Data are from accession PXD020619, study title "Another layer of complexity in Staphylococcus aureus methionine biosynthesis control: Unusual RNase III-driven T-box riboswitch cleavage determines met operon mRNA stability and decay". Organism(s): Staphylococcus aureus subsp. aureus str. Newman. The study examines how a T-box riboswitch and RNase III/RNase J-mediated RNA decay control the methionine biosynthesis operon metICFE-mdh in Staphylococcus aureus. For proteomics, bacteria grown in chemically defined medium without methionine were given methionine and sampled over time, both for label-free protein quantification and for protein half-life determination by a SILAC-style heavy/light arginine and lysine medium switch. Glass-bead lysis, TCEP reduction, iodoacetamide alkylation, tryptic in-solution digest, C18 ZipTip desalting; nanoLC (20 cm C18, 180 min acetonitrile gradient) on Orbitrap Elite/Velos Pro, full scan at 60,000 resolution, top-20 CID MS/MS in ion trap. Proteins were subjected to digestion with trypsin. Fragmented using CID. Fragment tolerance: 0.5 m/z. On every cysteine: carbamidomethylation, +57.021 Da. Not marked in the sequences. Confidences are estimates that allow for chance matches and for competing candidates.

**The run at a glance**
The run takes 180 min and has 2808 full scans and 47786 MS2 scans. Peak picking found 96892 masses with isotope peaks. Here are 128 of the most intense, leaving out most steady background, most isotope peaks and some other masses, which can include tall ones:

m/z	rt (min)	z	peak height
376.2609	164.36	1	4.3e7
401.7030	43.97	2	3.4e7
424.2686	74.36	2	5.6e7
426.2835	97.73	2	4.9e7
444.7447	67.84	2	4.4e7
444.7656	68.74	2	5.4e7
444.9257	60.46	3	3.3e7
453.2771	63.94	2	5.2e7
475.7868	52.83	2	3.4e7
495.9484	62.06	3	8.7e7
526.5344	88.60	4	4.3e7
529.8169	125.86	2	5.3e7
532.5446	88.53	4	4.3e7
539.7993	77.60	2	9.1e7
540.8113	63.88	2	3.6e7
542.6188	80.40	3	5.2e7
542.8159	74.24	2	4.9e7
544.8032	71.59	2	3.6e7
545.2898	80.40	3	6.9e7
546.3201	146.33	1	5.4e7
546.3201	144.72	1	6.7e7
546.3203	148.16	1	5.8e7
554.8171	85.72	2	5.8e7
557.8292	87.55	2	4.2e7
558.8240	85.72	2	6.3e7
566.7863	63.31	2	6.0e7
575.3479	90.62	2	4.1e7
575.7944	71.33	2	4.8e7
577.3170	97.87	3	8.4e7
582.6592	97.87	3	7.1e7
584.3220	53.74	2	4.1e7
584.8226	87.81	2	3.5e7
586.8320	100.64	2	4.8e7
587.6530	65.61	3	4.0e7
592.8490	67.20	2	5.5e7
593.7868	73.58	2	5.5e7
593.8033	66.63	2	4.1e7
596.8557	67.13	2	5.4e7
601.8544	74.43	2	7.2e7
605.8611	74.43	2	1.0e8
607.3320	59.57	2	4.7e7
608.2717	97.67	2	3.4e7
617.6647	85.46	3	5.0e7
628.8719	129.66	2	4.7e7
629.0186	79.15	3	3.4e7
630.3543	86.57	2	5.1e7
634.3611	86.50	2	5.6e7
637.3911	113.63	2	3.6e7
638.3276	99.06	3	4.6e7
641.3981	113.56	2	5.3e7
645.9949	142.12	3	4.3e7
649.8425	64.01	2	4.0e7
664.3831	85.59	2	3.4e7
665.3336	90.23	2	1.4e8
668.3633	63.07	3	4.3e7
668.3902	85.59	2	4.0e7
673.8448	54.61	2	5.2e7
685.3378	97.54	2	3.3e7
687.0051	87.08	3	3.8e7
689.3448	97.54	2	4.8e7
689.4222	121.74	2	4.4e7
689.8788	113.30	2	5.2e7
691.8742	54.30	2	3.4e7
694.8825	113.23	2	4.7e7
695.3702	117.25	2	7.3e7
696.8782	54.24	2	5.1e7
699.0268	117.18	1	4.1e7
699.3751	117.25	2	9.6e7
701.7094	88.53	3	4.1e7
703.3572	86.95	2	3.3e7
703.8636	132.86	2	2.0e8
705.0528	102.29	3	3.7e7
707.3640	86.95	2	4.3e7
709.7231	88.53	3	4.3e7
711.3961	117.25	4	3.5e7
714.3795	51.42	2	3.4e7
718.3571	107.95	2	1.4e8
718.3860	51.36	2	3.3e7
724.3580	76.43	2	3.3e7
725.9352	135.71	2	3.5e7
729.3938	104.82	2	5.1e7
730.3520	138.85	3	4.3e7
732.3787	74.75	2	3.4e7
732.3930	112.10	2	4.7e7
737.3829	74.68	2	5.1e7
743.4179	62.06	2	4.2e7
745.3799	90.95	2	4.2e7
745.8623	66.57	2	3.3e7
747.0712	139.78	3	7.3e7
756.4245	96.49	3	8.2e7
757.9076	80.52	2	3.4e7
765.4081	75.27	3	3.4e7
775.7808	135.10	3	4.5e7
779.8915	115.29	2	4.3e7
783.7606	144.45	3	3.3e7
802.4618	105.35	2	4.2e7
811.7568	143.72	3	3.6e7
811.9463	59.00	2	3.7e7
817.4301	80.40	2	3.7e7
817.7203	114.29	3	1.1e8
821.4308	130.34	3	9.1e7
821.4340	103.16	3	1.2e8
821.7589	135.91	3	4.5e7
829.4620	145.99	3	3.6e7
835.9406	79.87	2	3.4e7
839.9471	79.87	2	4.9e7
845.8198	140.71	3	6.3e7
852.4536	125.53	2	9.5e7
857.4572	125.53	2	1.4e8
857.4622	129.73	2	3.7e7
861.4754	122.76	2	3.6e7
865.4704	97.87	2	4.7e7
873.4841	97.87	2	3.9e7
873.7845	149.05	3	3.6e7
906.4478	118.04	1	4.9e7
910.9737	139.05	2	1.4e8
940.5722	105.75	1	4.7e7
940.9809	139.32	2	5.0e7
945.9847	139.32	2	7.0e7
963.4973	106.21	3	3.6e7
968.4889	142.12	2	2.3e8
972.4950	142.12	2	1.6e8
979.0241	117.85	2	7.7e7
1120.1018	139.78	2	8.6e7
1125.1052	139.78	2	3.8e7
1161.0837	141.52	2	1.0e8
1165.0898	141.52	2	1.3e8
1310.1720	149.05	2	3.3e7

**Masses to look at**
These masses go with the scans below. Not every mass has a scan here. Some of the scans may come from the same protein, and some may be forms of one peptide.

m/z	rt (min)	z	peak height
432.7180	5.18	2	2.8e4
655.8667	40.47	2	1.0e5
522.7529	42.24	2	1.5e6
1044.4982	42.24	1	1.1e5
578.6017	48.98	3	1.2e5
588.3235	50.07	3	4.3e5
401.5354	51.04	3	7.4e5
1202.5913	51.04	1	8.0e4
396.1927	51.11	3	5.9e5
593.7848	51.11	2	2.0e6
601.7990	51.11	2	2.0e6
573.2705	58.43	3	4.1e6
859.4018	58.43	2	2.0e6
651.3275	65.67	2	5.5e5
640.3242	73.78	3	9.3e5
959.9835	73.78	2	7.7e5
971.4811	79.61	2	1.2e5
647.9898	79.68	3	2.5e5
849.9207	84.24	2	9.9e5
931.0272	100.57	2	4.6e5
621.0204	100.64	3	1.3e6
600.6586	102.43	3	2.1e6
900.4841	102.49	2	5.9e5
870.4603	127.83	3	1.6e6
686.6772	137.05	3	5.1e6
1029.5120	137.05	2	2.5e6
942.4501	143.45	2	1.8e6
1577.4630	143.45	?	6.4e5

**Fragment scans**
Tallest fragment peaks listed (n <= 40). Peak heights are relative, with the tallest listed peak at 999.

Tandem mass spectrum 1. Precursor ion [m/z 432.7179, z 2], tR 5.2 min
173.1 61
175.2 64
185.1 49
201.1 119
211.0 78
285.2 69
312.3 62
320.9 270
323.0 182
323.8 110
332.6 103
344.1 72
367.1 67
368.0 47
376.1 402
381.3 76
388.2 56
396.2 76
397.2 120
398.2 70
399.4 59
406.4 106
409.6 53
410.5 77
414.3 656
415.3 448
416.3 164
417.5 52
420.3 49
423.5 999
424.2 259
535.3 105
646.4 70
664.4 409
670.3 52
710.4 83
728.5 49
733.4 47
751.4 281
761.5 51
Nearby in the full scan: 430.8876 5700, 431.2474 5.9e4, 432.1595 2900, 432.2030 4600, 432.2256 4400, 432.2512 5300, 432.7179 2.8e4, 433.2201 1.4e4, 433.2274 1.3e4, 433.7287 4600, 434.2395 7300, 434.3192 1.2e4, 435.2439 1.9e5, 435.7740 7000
Proposed sequence: LSEENHK[Label:13C(6)15N(2)]
ID confidence: 99%
Annotated peaks: 406.4 y3; 535.3 y4; 664.4 y5; 751.4 y6; 376.1 y6^2; 201.1 b2; 710.4 b6; 388.2 y3-H2O; 646.4 y5-H2O; 733.4 y6-H2O; 312.3 b3-H2O; 423.5 prec-H2O^2

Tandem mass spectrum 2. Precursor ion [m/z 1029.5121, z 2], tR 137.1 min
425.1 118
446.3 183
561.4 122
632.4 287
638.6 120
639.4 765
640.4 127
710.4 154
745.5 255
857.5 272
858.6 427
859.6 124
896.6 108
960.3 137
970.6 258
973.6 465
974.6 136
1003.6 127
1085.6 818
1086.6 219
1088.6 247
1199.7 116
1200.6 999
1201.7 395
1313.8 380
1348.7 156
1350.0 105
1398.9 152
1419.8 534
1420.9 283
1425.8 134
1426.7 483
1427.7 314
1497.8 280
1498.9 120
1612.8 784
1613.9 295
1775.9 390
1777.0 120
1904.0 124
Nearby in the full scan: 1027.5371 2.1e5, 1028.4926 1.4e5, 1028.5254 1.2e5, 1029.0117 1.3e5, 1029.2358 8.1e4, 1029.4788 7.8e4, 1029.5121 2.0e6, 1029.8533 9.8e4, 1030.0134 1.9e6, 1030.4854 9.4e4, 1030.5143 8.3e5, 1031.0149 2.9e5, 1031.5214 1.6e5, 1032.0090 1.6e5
Proposed sequence: R[Label:13C(6)15N(4)]EEVDAFLDDIIADYQK[Label:13C(6)15N(2)]
ID confidence: 99%
Annotated peaks: 446.3 y3; 561.4 y4; 632.4 y5; 745.5 y6; 858.6 y7; 973.6 y8; 1088.6 y9; 1201.7 y10; 1348.7 y11; 1419.8 y12; 425.1 b3; 639.4 b5; 710.4 b6; 857.5 b7; 970.6 b8; 1085.6 b9; 1200.6 b10; 1313.8 b11; 1426.7 b12; 1497.8 b13; 1612.8 b14; 1775.9 b15; 1904.0 b16; 640.4 b5 M+1; 859.6 y7 M+1; 974.6 y8 M+1; 1086.6 b9 M+1; 1420.9 y12 M+1; 1427.7 b12 M+1; 1498.9 b13 M+1; 1613.9 b14 M+1; 1777.0 b15 M+1

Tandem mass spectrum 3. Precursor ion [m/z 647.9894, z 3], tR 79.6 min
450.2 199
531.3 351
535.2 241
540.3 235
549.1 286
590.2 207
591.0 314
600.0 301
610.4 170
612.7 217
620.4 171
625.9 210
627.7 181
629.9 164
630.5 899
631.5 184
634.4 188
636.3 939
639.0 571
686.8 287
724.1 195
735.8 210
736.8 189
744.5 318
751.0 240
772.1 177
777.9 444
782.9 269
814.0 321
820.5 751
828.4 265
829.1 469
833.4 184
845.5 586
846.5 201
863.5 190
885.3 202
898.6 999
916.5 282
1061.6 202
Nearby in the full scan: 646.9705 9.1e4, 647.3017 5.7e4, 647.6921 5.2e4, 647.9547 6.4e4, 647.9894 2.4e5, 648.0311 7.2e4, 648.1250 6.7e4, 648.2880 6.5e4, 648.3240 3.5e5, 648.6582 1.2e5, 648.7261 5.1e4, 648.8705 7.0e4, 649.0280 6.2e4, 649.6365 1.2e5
Proposed sequence: DKSGVFTGAYATNPLSGEK
ID confidence: 99%
Annotated peaks: 630.5 y6; 744.5 y7; 845.5 y8; 916.5 y9; 777.9 y15^2; 634.4 b6; 863.5 b9; 600.0 b12^2; 898.6 b18^2; 1061.6 y10-H2O; 591.0 b12-H2O^2; 540.3 y10^2 or b11-H2O^2; 631.5 y6 M+1; 846.5 y8 M+1

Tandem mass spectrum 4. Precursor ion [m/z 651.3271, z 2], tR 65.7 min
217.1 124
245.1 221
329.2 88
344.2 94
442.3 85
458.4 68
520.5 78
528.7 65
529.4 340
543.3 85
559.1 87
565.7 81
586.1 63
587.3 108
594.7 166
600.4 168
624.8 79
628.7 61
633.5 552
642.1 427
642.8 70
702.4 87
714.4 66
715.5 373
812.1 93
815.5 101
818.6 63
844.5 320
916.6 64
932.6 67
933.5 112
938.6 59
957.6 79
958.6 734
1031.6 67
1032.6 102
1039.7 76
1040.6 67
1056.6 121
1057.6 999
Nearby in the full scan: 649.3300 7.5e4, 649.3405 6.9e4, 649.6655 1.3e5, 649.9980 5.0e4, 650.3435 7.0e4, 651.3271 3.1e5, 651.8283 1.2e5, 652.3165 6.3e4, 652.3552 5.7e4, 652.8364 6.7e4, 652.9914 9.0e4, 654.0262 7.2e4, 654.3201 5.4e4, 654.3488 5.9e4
Proposed sequence: LMVNEDGTLSSK[Label:13C(6)15N(2)]
ID confidence: 99%
Annotated peaks: 329.2 y3; 442.3 y4; 543.3 y5; 600.4 y6; 715.5 y7; 844.5 y8; 958.6 y9; 1057.6 y10; 529.4 y10^2; 594.7 y11^2; 245.1 b2; 344.2 b3; 458.4 b4; 587.3 b5; 702.4 b6; 1039.7 y10-H2O; 520.5 y10-H2O^2; 217.1 a2; 1032.6 a10; 642.1 prec-H2O^2

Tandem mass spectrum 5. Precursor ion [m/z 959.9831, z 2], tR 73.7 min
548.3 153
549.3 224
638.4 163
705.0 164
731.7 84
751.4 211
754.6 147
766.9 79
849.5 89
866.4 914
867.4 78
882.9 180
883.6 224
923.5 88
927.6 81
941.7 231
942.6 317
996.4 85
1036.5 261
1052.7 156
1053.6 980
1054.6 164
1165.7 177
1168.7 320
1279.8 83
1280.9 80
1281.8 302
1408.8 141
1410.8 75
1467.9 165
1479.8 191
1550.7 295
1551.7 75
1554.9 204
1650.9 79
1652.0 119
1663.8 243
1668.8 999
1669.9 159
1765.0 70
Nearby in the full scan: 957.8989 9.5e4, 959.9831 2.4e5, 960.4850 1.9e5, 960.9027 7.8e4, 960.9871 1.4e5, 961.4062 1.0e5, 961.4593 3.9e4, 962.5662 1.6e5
Proposed sequence: HINSGELDGLENEAAITK[Label:13C(6)15N(2)]
ID confidence: 99%
Annotated peaks: 754.6 y7; 883.6 y8; 1053.6 y10; 1168.7 y11; 1281.8 y12; 1410.8 y13; 1467.9 y14; 1554.9 y15; 1668.8 y16; 638.4 b6; 751.4 b7; 866.4 b8; 923.5 b9; 1036.5 b10; 1165.7 b11; 1279.8 b12; 1408.8 b13; 705.0 b13^2; 1479.8 b14; 1550.7 b15; 1663.8 b16; 1650.9 y16-H2O; 849.5 b8-NH3; 766.9 b15-H2O^2; 867.4 b8 M+1; 1054.6 y10 M+1; 1280.9 b12 M+1; 1551.7 b15 M+1; 1669.9 y16 M+1

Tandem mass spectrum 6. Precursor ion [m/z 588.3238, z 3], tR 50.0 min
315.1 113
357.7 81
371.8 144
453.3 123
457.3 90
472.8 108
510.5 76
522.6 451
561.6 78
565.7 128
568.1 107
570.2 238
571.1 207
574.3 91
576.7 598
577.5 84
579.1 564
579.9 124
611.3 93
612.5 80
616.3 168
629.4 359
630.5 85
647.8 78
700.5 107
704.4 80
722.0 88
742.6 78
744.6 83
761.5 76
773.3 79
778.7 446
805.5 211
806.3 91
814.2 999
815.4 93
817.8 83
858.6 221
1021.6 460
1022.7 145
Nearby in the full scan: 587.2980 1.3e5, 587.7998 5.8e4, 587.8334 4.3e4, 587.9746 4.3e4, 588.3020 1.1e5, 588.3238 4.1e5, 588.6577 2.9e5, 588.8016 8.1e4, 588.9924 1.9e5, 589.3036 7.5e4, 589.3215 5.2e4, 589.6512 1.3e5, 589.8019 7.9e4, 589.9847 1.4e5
Proposed sequence: K[Label:13C(6)15N(2)]ALGNHIYNQFINSK[Label:13C(6)15N(2)]
ID confidence: 99%
Annotated peaks: 616.3 y5; 744.6 y6; 858.6 y7; 1021.6 y8; 568.1 y9^2; 722.0 y12^2; 778.7 y13^2; 814.2 y14^2; 629.4 b6; 742.6 b7; 371.8 b7^2; 453.3 b8^2; 510.5 b9^2; 574.3 b10^2; 647.8 b11^2; 704.4 b12^2; 761.5 b13^2; 611.3 b6-H2O; 565.7 b10-H2O^2; 630.5 b6 M+1; 1022.7 y8 M+1

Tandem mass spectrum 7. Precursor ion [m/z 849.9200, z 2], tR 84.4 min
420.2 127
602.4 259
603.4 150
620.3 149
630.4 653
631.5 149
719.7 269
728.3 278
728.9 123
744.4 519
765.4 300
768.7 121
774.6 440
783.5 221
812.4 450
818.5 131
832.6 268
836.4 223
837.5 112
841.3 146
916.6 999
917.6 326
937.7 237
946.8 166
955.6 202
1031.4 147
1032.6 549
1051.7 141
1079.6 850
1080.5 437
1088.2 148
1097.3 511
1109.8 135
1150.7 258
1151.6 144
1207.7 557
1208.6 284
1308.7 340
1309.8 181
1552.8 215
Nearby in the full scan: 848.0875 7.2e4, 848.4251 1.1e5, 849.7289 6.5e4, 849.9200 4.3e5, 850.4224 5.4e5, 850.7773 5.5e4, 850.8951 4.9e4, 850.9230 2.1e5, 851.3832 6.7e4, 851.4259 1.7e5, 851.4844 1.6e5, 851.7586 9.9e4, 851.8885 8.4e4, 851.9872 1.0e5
Relative to scan 3, the neutral mass is about 243.12 Da lighter. Shared peaks include scan 3's y6, y7 and y9. Shifted by that mass: that scan's b9 to 620.3 (b7 here).
Proposed sequence: SGVFTGAYATNPLSGEK
ID confidence: 99%
Annotated peaks: 420.2 y4; 630.4 y6; 744.4 y7; 916.6 y9; 1079.6 y10; 1150.7 y11; 1207.7 y12; 1308.7 y13; 620.3 b7; 783.5 b8; 955.6 b10; 1552.8 b16; 602.4 b7-H2O; 765.4 b8-H2O; 836.4 b9-H2O; 841.3 prec-H2O^2; 631.5 y6 M+1; 837.5 b9-H2O M+1; 917.6 y9 M+1; 1080.5 y10 M+1; 1151.6 y11 M+1; 1208.6 y12 M+1; 1309.8 y13 M+1

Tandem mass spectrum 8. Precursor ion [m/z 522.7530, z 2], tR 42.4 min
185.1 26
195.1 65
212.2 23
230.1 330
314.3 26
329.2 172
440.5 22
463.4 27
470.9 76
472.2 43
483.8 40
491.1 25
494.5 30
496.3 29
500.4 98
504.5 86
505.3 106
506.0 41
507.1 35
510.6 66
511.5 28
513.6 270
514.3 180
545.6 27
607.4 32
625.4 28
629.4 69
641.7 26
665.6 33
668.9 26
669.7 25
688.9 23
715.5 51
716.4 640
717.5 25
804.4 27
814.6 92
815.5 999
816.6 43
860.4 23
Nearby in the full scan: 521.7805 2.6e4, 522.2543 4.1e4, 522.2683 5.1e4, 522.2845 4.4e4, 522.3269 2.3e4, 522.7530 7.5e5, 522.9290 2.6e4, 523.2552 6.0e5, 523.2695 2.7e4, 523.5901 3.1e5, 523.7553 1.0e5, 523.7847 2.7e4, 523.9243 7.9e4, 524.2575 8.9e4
Proposed sequence: TQVSEWER[Label:13C(6)15N(4)]
ID confidence: 99%
Annotated peaks: 185.1 y1; 314.3 y2; 500.4 y3; 629.4 y4; 716.4 y5; 815.5 y6; 230.1 b2; 329.2 b3; 860.4 b7; 212.2 b2-H2O; 513.6 prec-H2O^2; 717.5 y5 M+1; 816.6 y6 M+1

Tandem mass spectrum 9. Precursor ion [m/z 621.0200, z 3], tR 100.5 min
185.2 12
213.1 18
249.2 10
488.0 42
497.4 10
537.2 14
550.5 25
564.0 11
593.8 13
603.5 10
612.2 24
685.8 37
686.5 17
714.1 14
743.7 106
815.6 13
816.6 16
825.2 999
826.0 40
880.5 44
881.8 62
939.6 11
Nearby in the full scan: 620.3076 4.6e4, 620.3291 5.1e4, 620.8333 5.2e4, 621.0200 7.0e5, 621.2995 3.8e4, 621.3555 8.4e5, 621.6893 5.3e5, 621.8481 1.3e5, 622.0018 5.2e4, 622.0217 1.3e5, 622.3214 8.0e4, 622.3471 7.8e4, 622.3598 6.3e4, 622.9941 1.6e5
Proposed sequence: VLYDLAIVPTKEPFQK
ID confidence: 90%
Annotated peaks: 488.0 y8^2; 685.8 y12^2; 743.7 y13^2; 825.2 y14^2; 550.5 y14^3; 881.8 y15^2

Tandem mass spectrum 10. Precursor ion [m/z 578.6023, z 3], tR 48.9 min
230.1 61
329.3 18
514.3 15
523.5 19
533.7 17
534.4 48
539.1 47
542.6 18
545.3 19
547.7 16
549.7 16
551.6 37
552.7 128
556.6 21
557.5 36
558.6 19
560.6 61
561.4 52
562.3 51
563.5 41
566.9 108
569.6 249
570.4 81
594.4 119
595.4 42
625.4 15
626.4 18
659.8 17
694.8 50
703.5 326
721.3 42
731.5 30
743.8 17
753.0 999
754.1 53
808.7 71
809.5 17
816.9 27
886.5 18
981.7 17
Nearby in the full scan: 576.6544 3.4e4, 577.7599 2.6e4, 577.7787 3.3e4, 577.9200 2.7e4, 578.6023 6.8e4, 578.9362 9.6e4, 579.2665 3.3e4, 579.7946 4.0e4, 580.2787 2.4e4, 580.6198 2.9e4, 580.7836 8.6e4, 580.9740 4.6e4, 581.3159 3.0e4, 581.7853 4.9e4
Proposed sequence: TQVSEWER[Label:13C(6)15N(4)]DQYM[Oxidation]K[Label:13C(6)15N(2)]
ID confidence: 98%
Annotated peaks: 703.5 y10^2; 753.0 y11^2; 816.9 y12^2; 230.1 b2; 731.5 b6

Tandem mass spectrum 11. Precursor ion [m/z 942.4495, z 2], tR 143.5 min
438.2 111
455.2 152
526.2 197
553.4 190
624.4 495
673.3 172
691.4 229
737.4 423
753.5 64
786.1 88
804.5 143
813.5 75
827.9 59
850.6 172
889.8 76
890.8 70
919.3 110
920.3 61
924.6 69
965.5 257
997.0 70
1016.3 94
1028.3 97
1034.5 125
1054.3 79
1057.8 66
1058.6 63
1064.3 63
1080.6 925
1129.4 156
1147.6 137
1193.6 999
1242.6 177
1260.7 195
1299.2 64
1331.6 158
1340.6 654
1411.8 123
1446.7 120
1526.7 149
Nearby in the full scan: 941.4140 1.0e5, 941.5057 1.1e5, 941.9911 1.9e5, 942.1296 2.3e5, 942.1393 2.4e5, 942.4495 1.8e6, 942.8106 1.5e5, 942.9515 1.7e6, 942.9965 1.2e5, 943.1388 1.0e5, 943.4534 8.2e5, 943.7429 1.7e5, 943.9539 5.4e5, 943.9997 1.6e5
Proposed sequence: EEVDAFLDDIIADYQK
ID confidence: 99%
Annotated peaks: 438.2 y3; 553.4 y4; 624.4 y5; 737.4 y6; 850.6 y7; 965.5 y8; 1080.6 y9; 1193.6 y10; 1340.6 y11; 1411.8 y12; 1526.7 y13; 813.5 y14^2; 691.4 b6; 804.5 b7; 1034.5 b9; 1147.6 b10; 1260.7 b11; 1331.6 b12; 1446.7 b13; 455.2 b4-H2O; 526.2 b5-H2O; 673.3 b6-H2O; 1242.6 b11-H2O

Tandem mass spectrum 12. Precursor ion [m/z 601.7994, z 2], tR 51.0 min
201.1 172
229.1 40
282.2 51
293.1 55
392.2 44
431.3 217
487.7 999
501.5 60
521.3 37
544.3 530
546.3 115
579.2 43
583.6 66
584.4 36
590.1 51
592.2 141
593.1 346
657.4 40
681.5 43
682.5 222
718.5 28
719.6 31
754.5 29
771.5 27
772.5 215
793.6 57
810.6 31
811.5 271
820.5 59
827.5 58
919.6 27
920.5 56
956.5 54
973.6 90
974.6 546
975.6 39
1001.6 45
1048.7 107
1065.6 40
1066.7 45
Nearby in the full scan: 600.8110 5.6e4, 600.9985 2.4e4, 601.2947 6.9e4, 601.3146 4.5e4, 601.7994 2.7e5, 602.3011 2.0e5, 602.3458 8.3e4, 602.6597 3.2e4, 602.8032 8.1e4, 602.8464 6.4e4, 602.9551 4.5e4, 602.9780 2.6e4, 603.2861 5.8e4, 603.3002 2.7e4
Proposed sequence: DIYEK[Label:13C(6)15N(2)]DFEK[Label:13C(6)15N(2)]
ID confidence: 99%
Annotated peaks: 431.3 y3; 546.3 y4; 682.5 y5; 811.5 y6; 974.6 y7; 487.7 y7^2; 544.3 y8^2; 229.1 b2; 392.2 b3; 521.3 b4; 657.4 b5; 772.5 b6; 919.6 b7; 1048.7 b8; 793.6 y6-H2O; 956.5 y7-H2O; 754.5 b6-H2O; 201.1 a2; 593.1 prec-H2O^2; 975.6 y7 M+1

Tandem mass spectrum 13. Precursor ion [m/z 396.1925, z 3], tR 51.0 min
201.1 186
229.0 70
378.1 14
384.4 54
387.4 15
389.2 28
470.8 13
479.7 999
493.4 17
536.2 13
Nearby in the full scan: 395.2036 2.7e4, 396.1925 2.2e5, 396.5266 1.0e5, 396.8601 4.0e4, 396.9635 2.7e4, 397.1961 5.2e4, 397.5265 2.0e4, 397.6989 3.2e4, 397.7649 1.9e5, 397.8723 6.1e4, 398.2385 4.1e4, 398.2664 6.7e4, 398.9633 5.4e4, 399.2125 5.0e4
Proposed sequence: DIYEKDFEK
ID confidence: 90%
Annotated peaks: 479.7 y7^2; 229.0 b2; 389.2 y6-H2O^2; 201.1 a2

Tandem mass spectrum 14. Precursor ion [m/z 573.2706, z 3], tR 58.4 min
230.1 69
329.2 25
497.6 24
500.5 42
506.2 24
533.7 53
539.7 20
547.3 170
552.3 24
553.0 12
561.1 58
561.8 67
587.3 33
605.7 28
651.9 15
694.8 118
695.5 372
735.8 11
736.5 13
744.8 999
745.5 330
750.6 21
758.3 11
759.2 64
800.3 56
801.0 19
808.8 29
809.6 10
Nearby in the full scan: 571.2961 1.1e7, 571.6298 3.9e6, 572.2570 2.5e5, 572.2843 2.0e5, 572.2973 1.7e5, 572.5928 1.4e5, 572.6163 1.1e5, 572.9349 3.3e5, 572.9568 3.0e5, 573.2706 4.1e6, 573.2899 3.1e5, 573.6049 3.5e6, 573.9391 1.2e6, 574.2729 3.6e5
Compared with scan 10, this peptide measures about 16.00 Da lighter. Shared peaks include scan 10's b2. Shifted by that mass, divided by the ion's charge: scan 10's y10^2 to 695.5, y11^2 to 744.8, y12^2 to 808.8.
Proposed sequence: TQVSEWER[Label:13C(6)15N(4)]DQYMK[Label:13C(6)15N(2)]
ID confidence: 90%
Annotated peaks: 587.3 y8^2; 695.5 y10^2; 744.8 y11^2; 808.8 y12^2; 539.7 y12^3; 230.1 b2; 329.2 b3

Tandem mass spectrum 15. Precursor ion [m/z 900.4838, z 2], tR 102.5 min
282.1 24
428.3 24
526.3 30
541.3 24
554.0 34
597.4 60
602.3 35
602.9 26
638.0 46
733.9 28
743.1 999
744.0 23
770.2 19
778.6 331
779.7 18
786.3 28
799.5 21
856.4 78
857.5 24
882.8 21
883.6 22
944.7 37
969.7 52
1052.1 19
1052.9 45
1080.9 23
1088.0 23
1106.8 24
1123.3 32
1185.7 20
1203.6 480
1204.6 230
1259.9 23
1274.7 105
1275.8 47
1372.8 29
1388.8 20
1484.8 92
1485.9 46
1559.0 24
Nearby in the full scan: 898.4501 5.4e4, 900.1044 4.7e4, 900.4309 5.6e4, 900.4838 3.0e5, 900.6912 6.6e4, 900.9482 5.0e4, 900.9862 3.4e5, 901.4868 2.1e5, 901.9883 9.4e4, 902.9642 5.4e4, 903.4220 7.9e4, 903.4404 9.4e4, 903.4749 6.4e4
Proposed sequence: MLAPIAPHIGEELWSK[Label:13C(6)15N(2)]
ID confidence: 99%
Annotated peaks: 428.3 y3; 541.3 y4; 799.5 y6; 856.4 y7; 969.7 y8; 1106.8 y9; 554.0 y9^2; 1203.6 y10; 602.3 y10^2; 1274.7 y11; 638.0 y11^2; 1484.8 y13; 743.1 y13^2; 778.6 y14^2; 526.3 b5; 597.4 b6; 944.7 b9; 1259.9 b12; 1372.8 b13; 1559.0 b14; 1185.7 y10-H2O; 733.9 y13-H2O^2; 857.5 y7 M+1; 1204.6 y10 M+1; 1275.8 y11 M+1; 1485.9 y13 M+1

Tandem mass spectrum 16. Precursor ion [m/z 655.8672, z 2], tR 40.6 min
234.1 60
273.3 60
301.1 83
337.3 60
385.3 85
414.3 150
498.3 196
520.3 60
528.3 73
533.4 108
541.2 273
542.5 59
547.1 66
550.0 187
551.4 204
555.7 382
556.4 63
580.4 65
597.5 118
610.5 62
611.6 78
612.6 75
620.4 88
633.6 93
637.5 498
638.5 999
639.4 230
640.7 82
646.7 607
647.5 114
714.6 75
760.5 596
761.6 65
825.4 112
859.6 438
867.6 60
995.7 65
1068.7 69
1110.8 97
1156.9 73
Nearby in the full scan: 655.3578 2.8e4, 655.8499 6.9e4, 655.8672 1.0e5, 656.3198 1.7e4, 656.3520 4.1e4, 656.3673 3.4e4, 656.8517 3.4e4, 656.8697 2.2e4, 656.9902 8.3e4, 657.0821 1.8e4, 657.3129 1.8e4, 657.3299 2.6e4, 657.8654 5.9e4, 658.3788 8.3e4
Proposed sequence: SLDK[Label:13C(6)15N(2)]VYNQTVK[Label:13C(6)15N(2)]
ID confidence: 99%
Annotated peaks: 597.5 y5; 760.5 y6; 859.6 y7; 995.7 y8; 498.3 y8^2; 1110.8 y9; 555.7 y9^2; 551.4 b5; 714.6 b6; 1156.9 b10; 337.3 y3-H2O; 580.4 y5-NH3; 547.1 y9-H2O^2; 533.4 b5-H2O; 646.7 prec-H2O^2; 761.6 y6 M+1

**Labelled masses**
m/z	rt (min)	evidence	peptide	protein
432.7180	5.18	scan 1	LSEENHK[Label:13C(6)15N(2)]	gpsB
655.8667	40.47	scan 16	SLDK[Label:13C(6)15N(2)]VYNQTVK[Label:13C(6)15N(2)]	leuS
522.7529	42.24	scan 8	TQVSEWER[Label:13C(6)15N(4)]	glnA
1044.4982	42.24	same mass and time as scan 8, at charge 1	TQVSEWER[Label:13C(6)15N(4)]	glnA
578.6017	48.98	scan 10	TQVSEWER[Label:13C(6)15N(4)]DQYM[Oxidation]K[Label:13C(6)15N(2)]	glnA
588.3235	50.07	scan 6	K[Label:13C(6)15N(2)]ALGNHIYNQFINSK[Label:13C(6)15N(2)]	glnA
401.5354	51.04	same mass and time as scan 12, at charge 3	DIYEK[Label:13C(6)15N(2)]DFEK[Label:13C(6)15N(2)]	gpsB
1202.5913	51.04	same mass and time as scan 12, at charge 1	DIYEK[Label:13C(6)15N(2)]DFEK[Label:13C(6)15N(2)]	gpsB
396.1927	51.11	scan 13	DIYEKDFEK	gpsB
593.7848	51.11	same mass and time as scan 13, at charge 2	DIYEKDFEK	gpsB
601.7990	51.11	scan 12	DIYEK[Label:13C(6)15N(2)]DFEK[Label:13C(6)15N(2)]	gpsB
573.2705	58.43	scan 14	TQVSEWER[Label:13C(6)15N(4)]DQYMK[Label:13C(6)15N(2)]	glnA
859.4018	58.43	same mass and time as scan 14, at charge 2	TQVSEWER[Label:13C(6)15N(4)]DQYMK[Label:13C(6)15N(2)]	glnA
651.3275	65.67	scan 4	LMVNEDGTLSSK[Label:13C(6)15N(2)]	leuS
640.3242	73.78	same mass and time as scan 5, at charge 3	HINSGELDGLENEAAITK[Label:13C(6)15N(2)]	leuS
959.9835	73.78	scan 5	HINSGELDGLENEAAITK[Label:13C(6)15N(2)]	leuS
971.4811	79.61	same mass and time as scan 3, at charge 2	DKSGVFTGAYATNPLSGEK	leuS
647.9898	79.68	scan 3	DKSGVFTGAYATNPLSGEK	leuS
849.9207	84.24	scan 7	SGVFTGAYATNPLSGEK	leuS
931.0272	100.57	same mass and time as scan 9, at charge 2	VLYDLAIVPTKEPFQK	leuS
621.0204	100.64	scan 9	VLYDLAIVPTKEPFQK	leuS
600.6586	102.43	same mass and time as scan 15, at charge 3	MLAPIAPHIGEELWSK[Label:13C(6)15N(2)]	leuS
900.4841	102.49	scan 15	MLAPIAPHIGEELWSK[Label:13C(6)15N(2)]	leuS
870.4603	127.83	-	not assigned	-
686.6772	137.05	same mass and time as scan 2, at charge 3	R[Label:13C(6)15N(4)]EEVDAFLDDIIADYQK[Label:13C(6)15N(2)]	gpsB
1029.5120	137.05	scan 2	R[Label:13C(6)15N(4)]EEVDAFLDDIIADYQK[Label:13C(6)15N(2)]	gpsB
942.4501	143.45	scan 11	EEVDAFLDDIIADYQK	gpsB
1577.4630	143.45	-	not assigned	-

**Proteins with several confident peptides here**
- Scans 1, 2, 11, 12 and 13: 4 peptides of Cell cycle protein GpsB (gpsB, A6QGZ6). These scans cover residues 12-20, 28-44 and 55-61 of its 114 residues.
- Scans 3, 4, 5, 7, 9, 15 and 16: 7 peptides of Leucine--tRNA ligase (leuS, A6QHU1). These scans cover residues 300-318, 377-394, 548-563, 634-645, 653-663 and 705-720 of its 805 residues.
- Scans 6, 8, 10 and 14: 3 peptides of Glutamine synthetase (glnA, P0A040). These scans cover residues 409-423 and 432-444 of its 446 residues.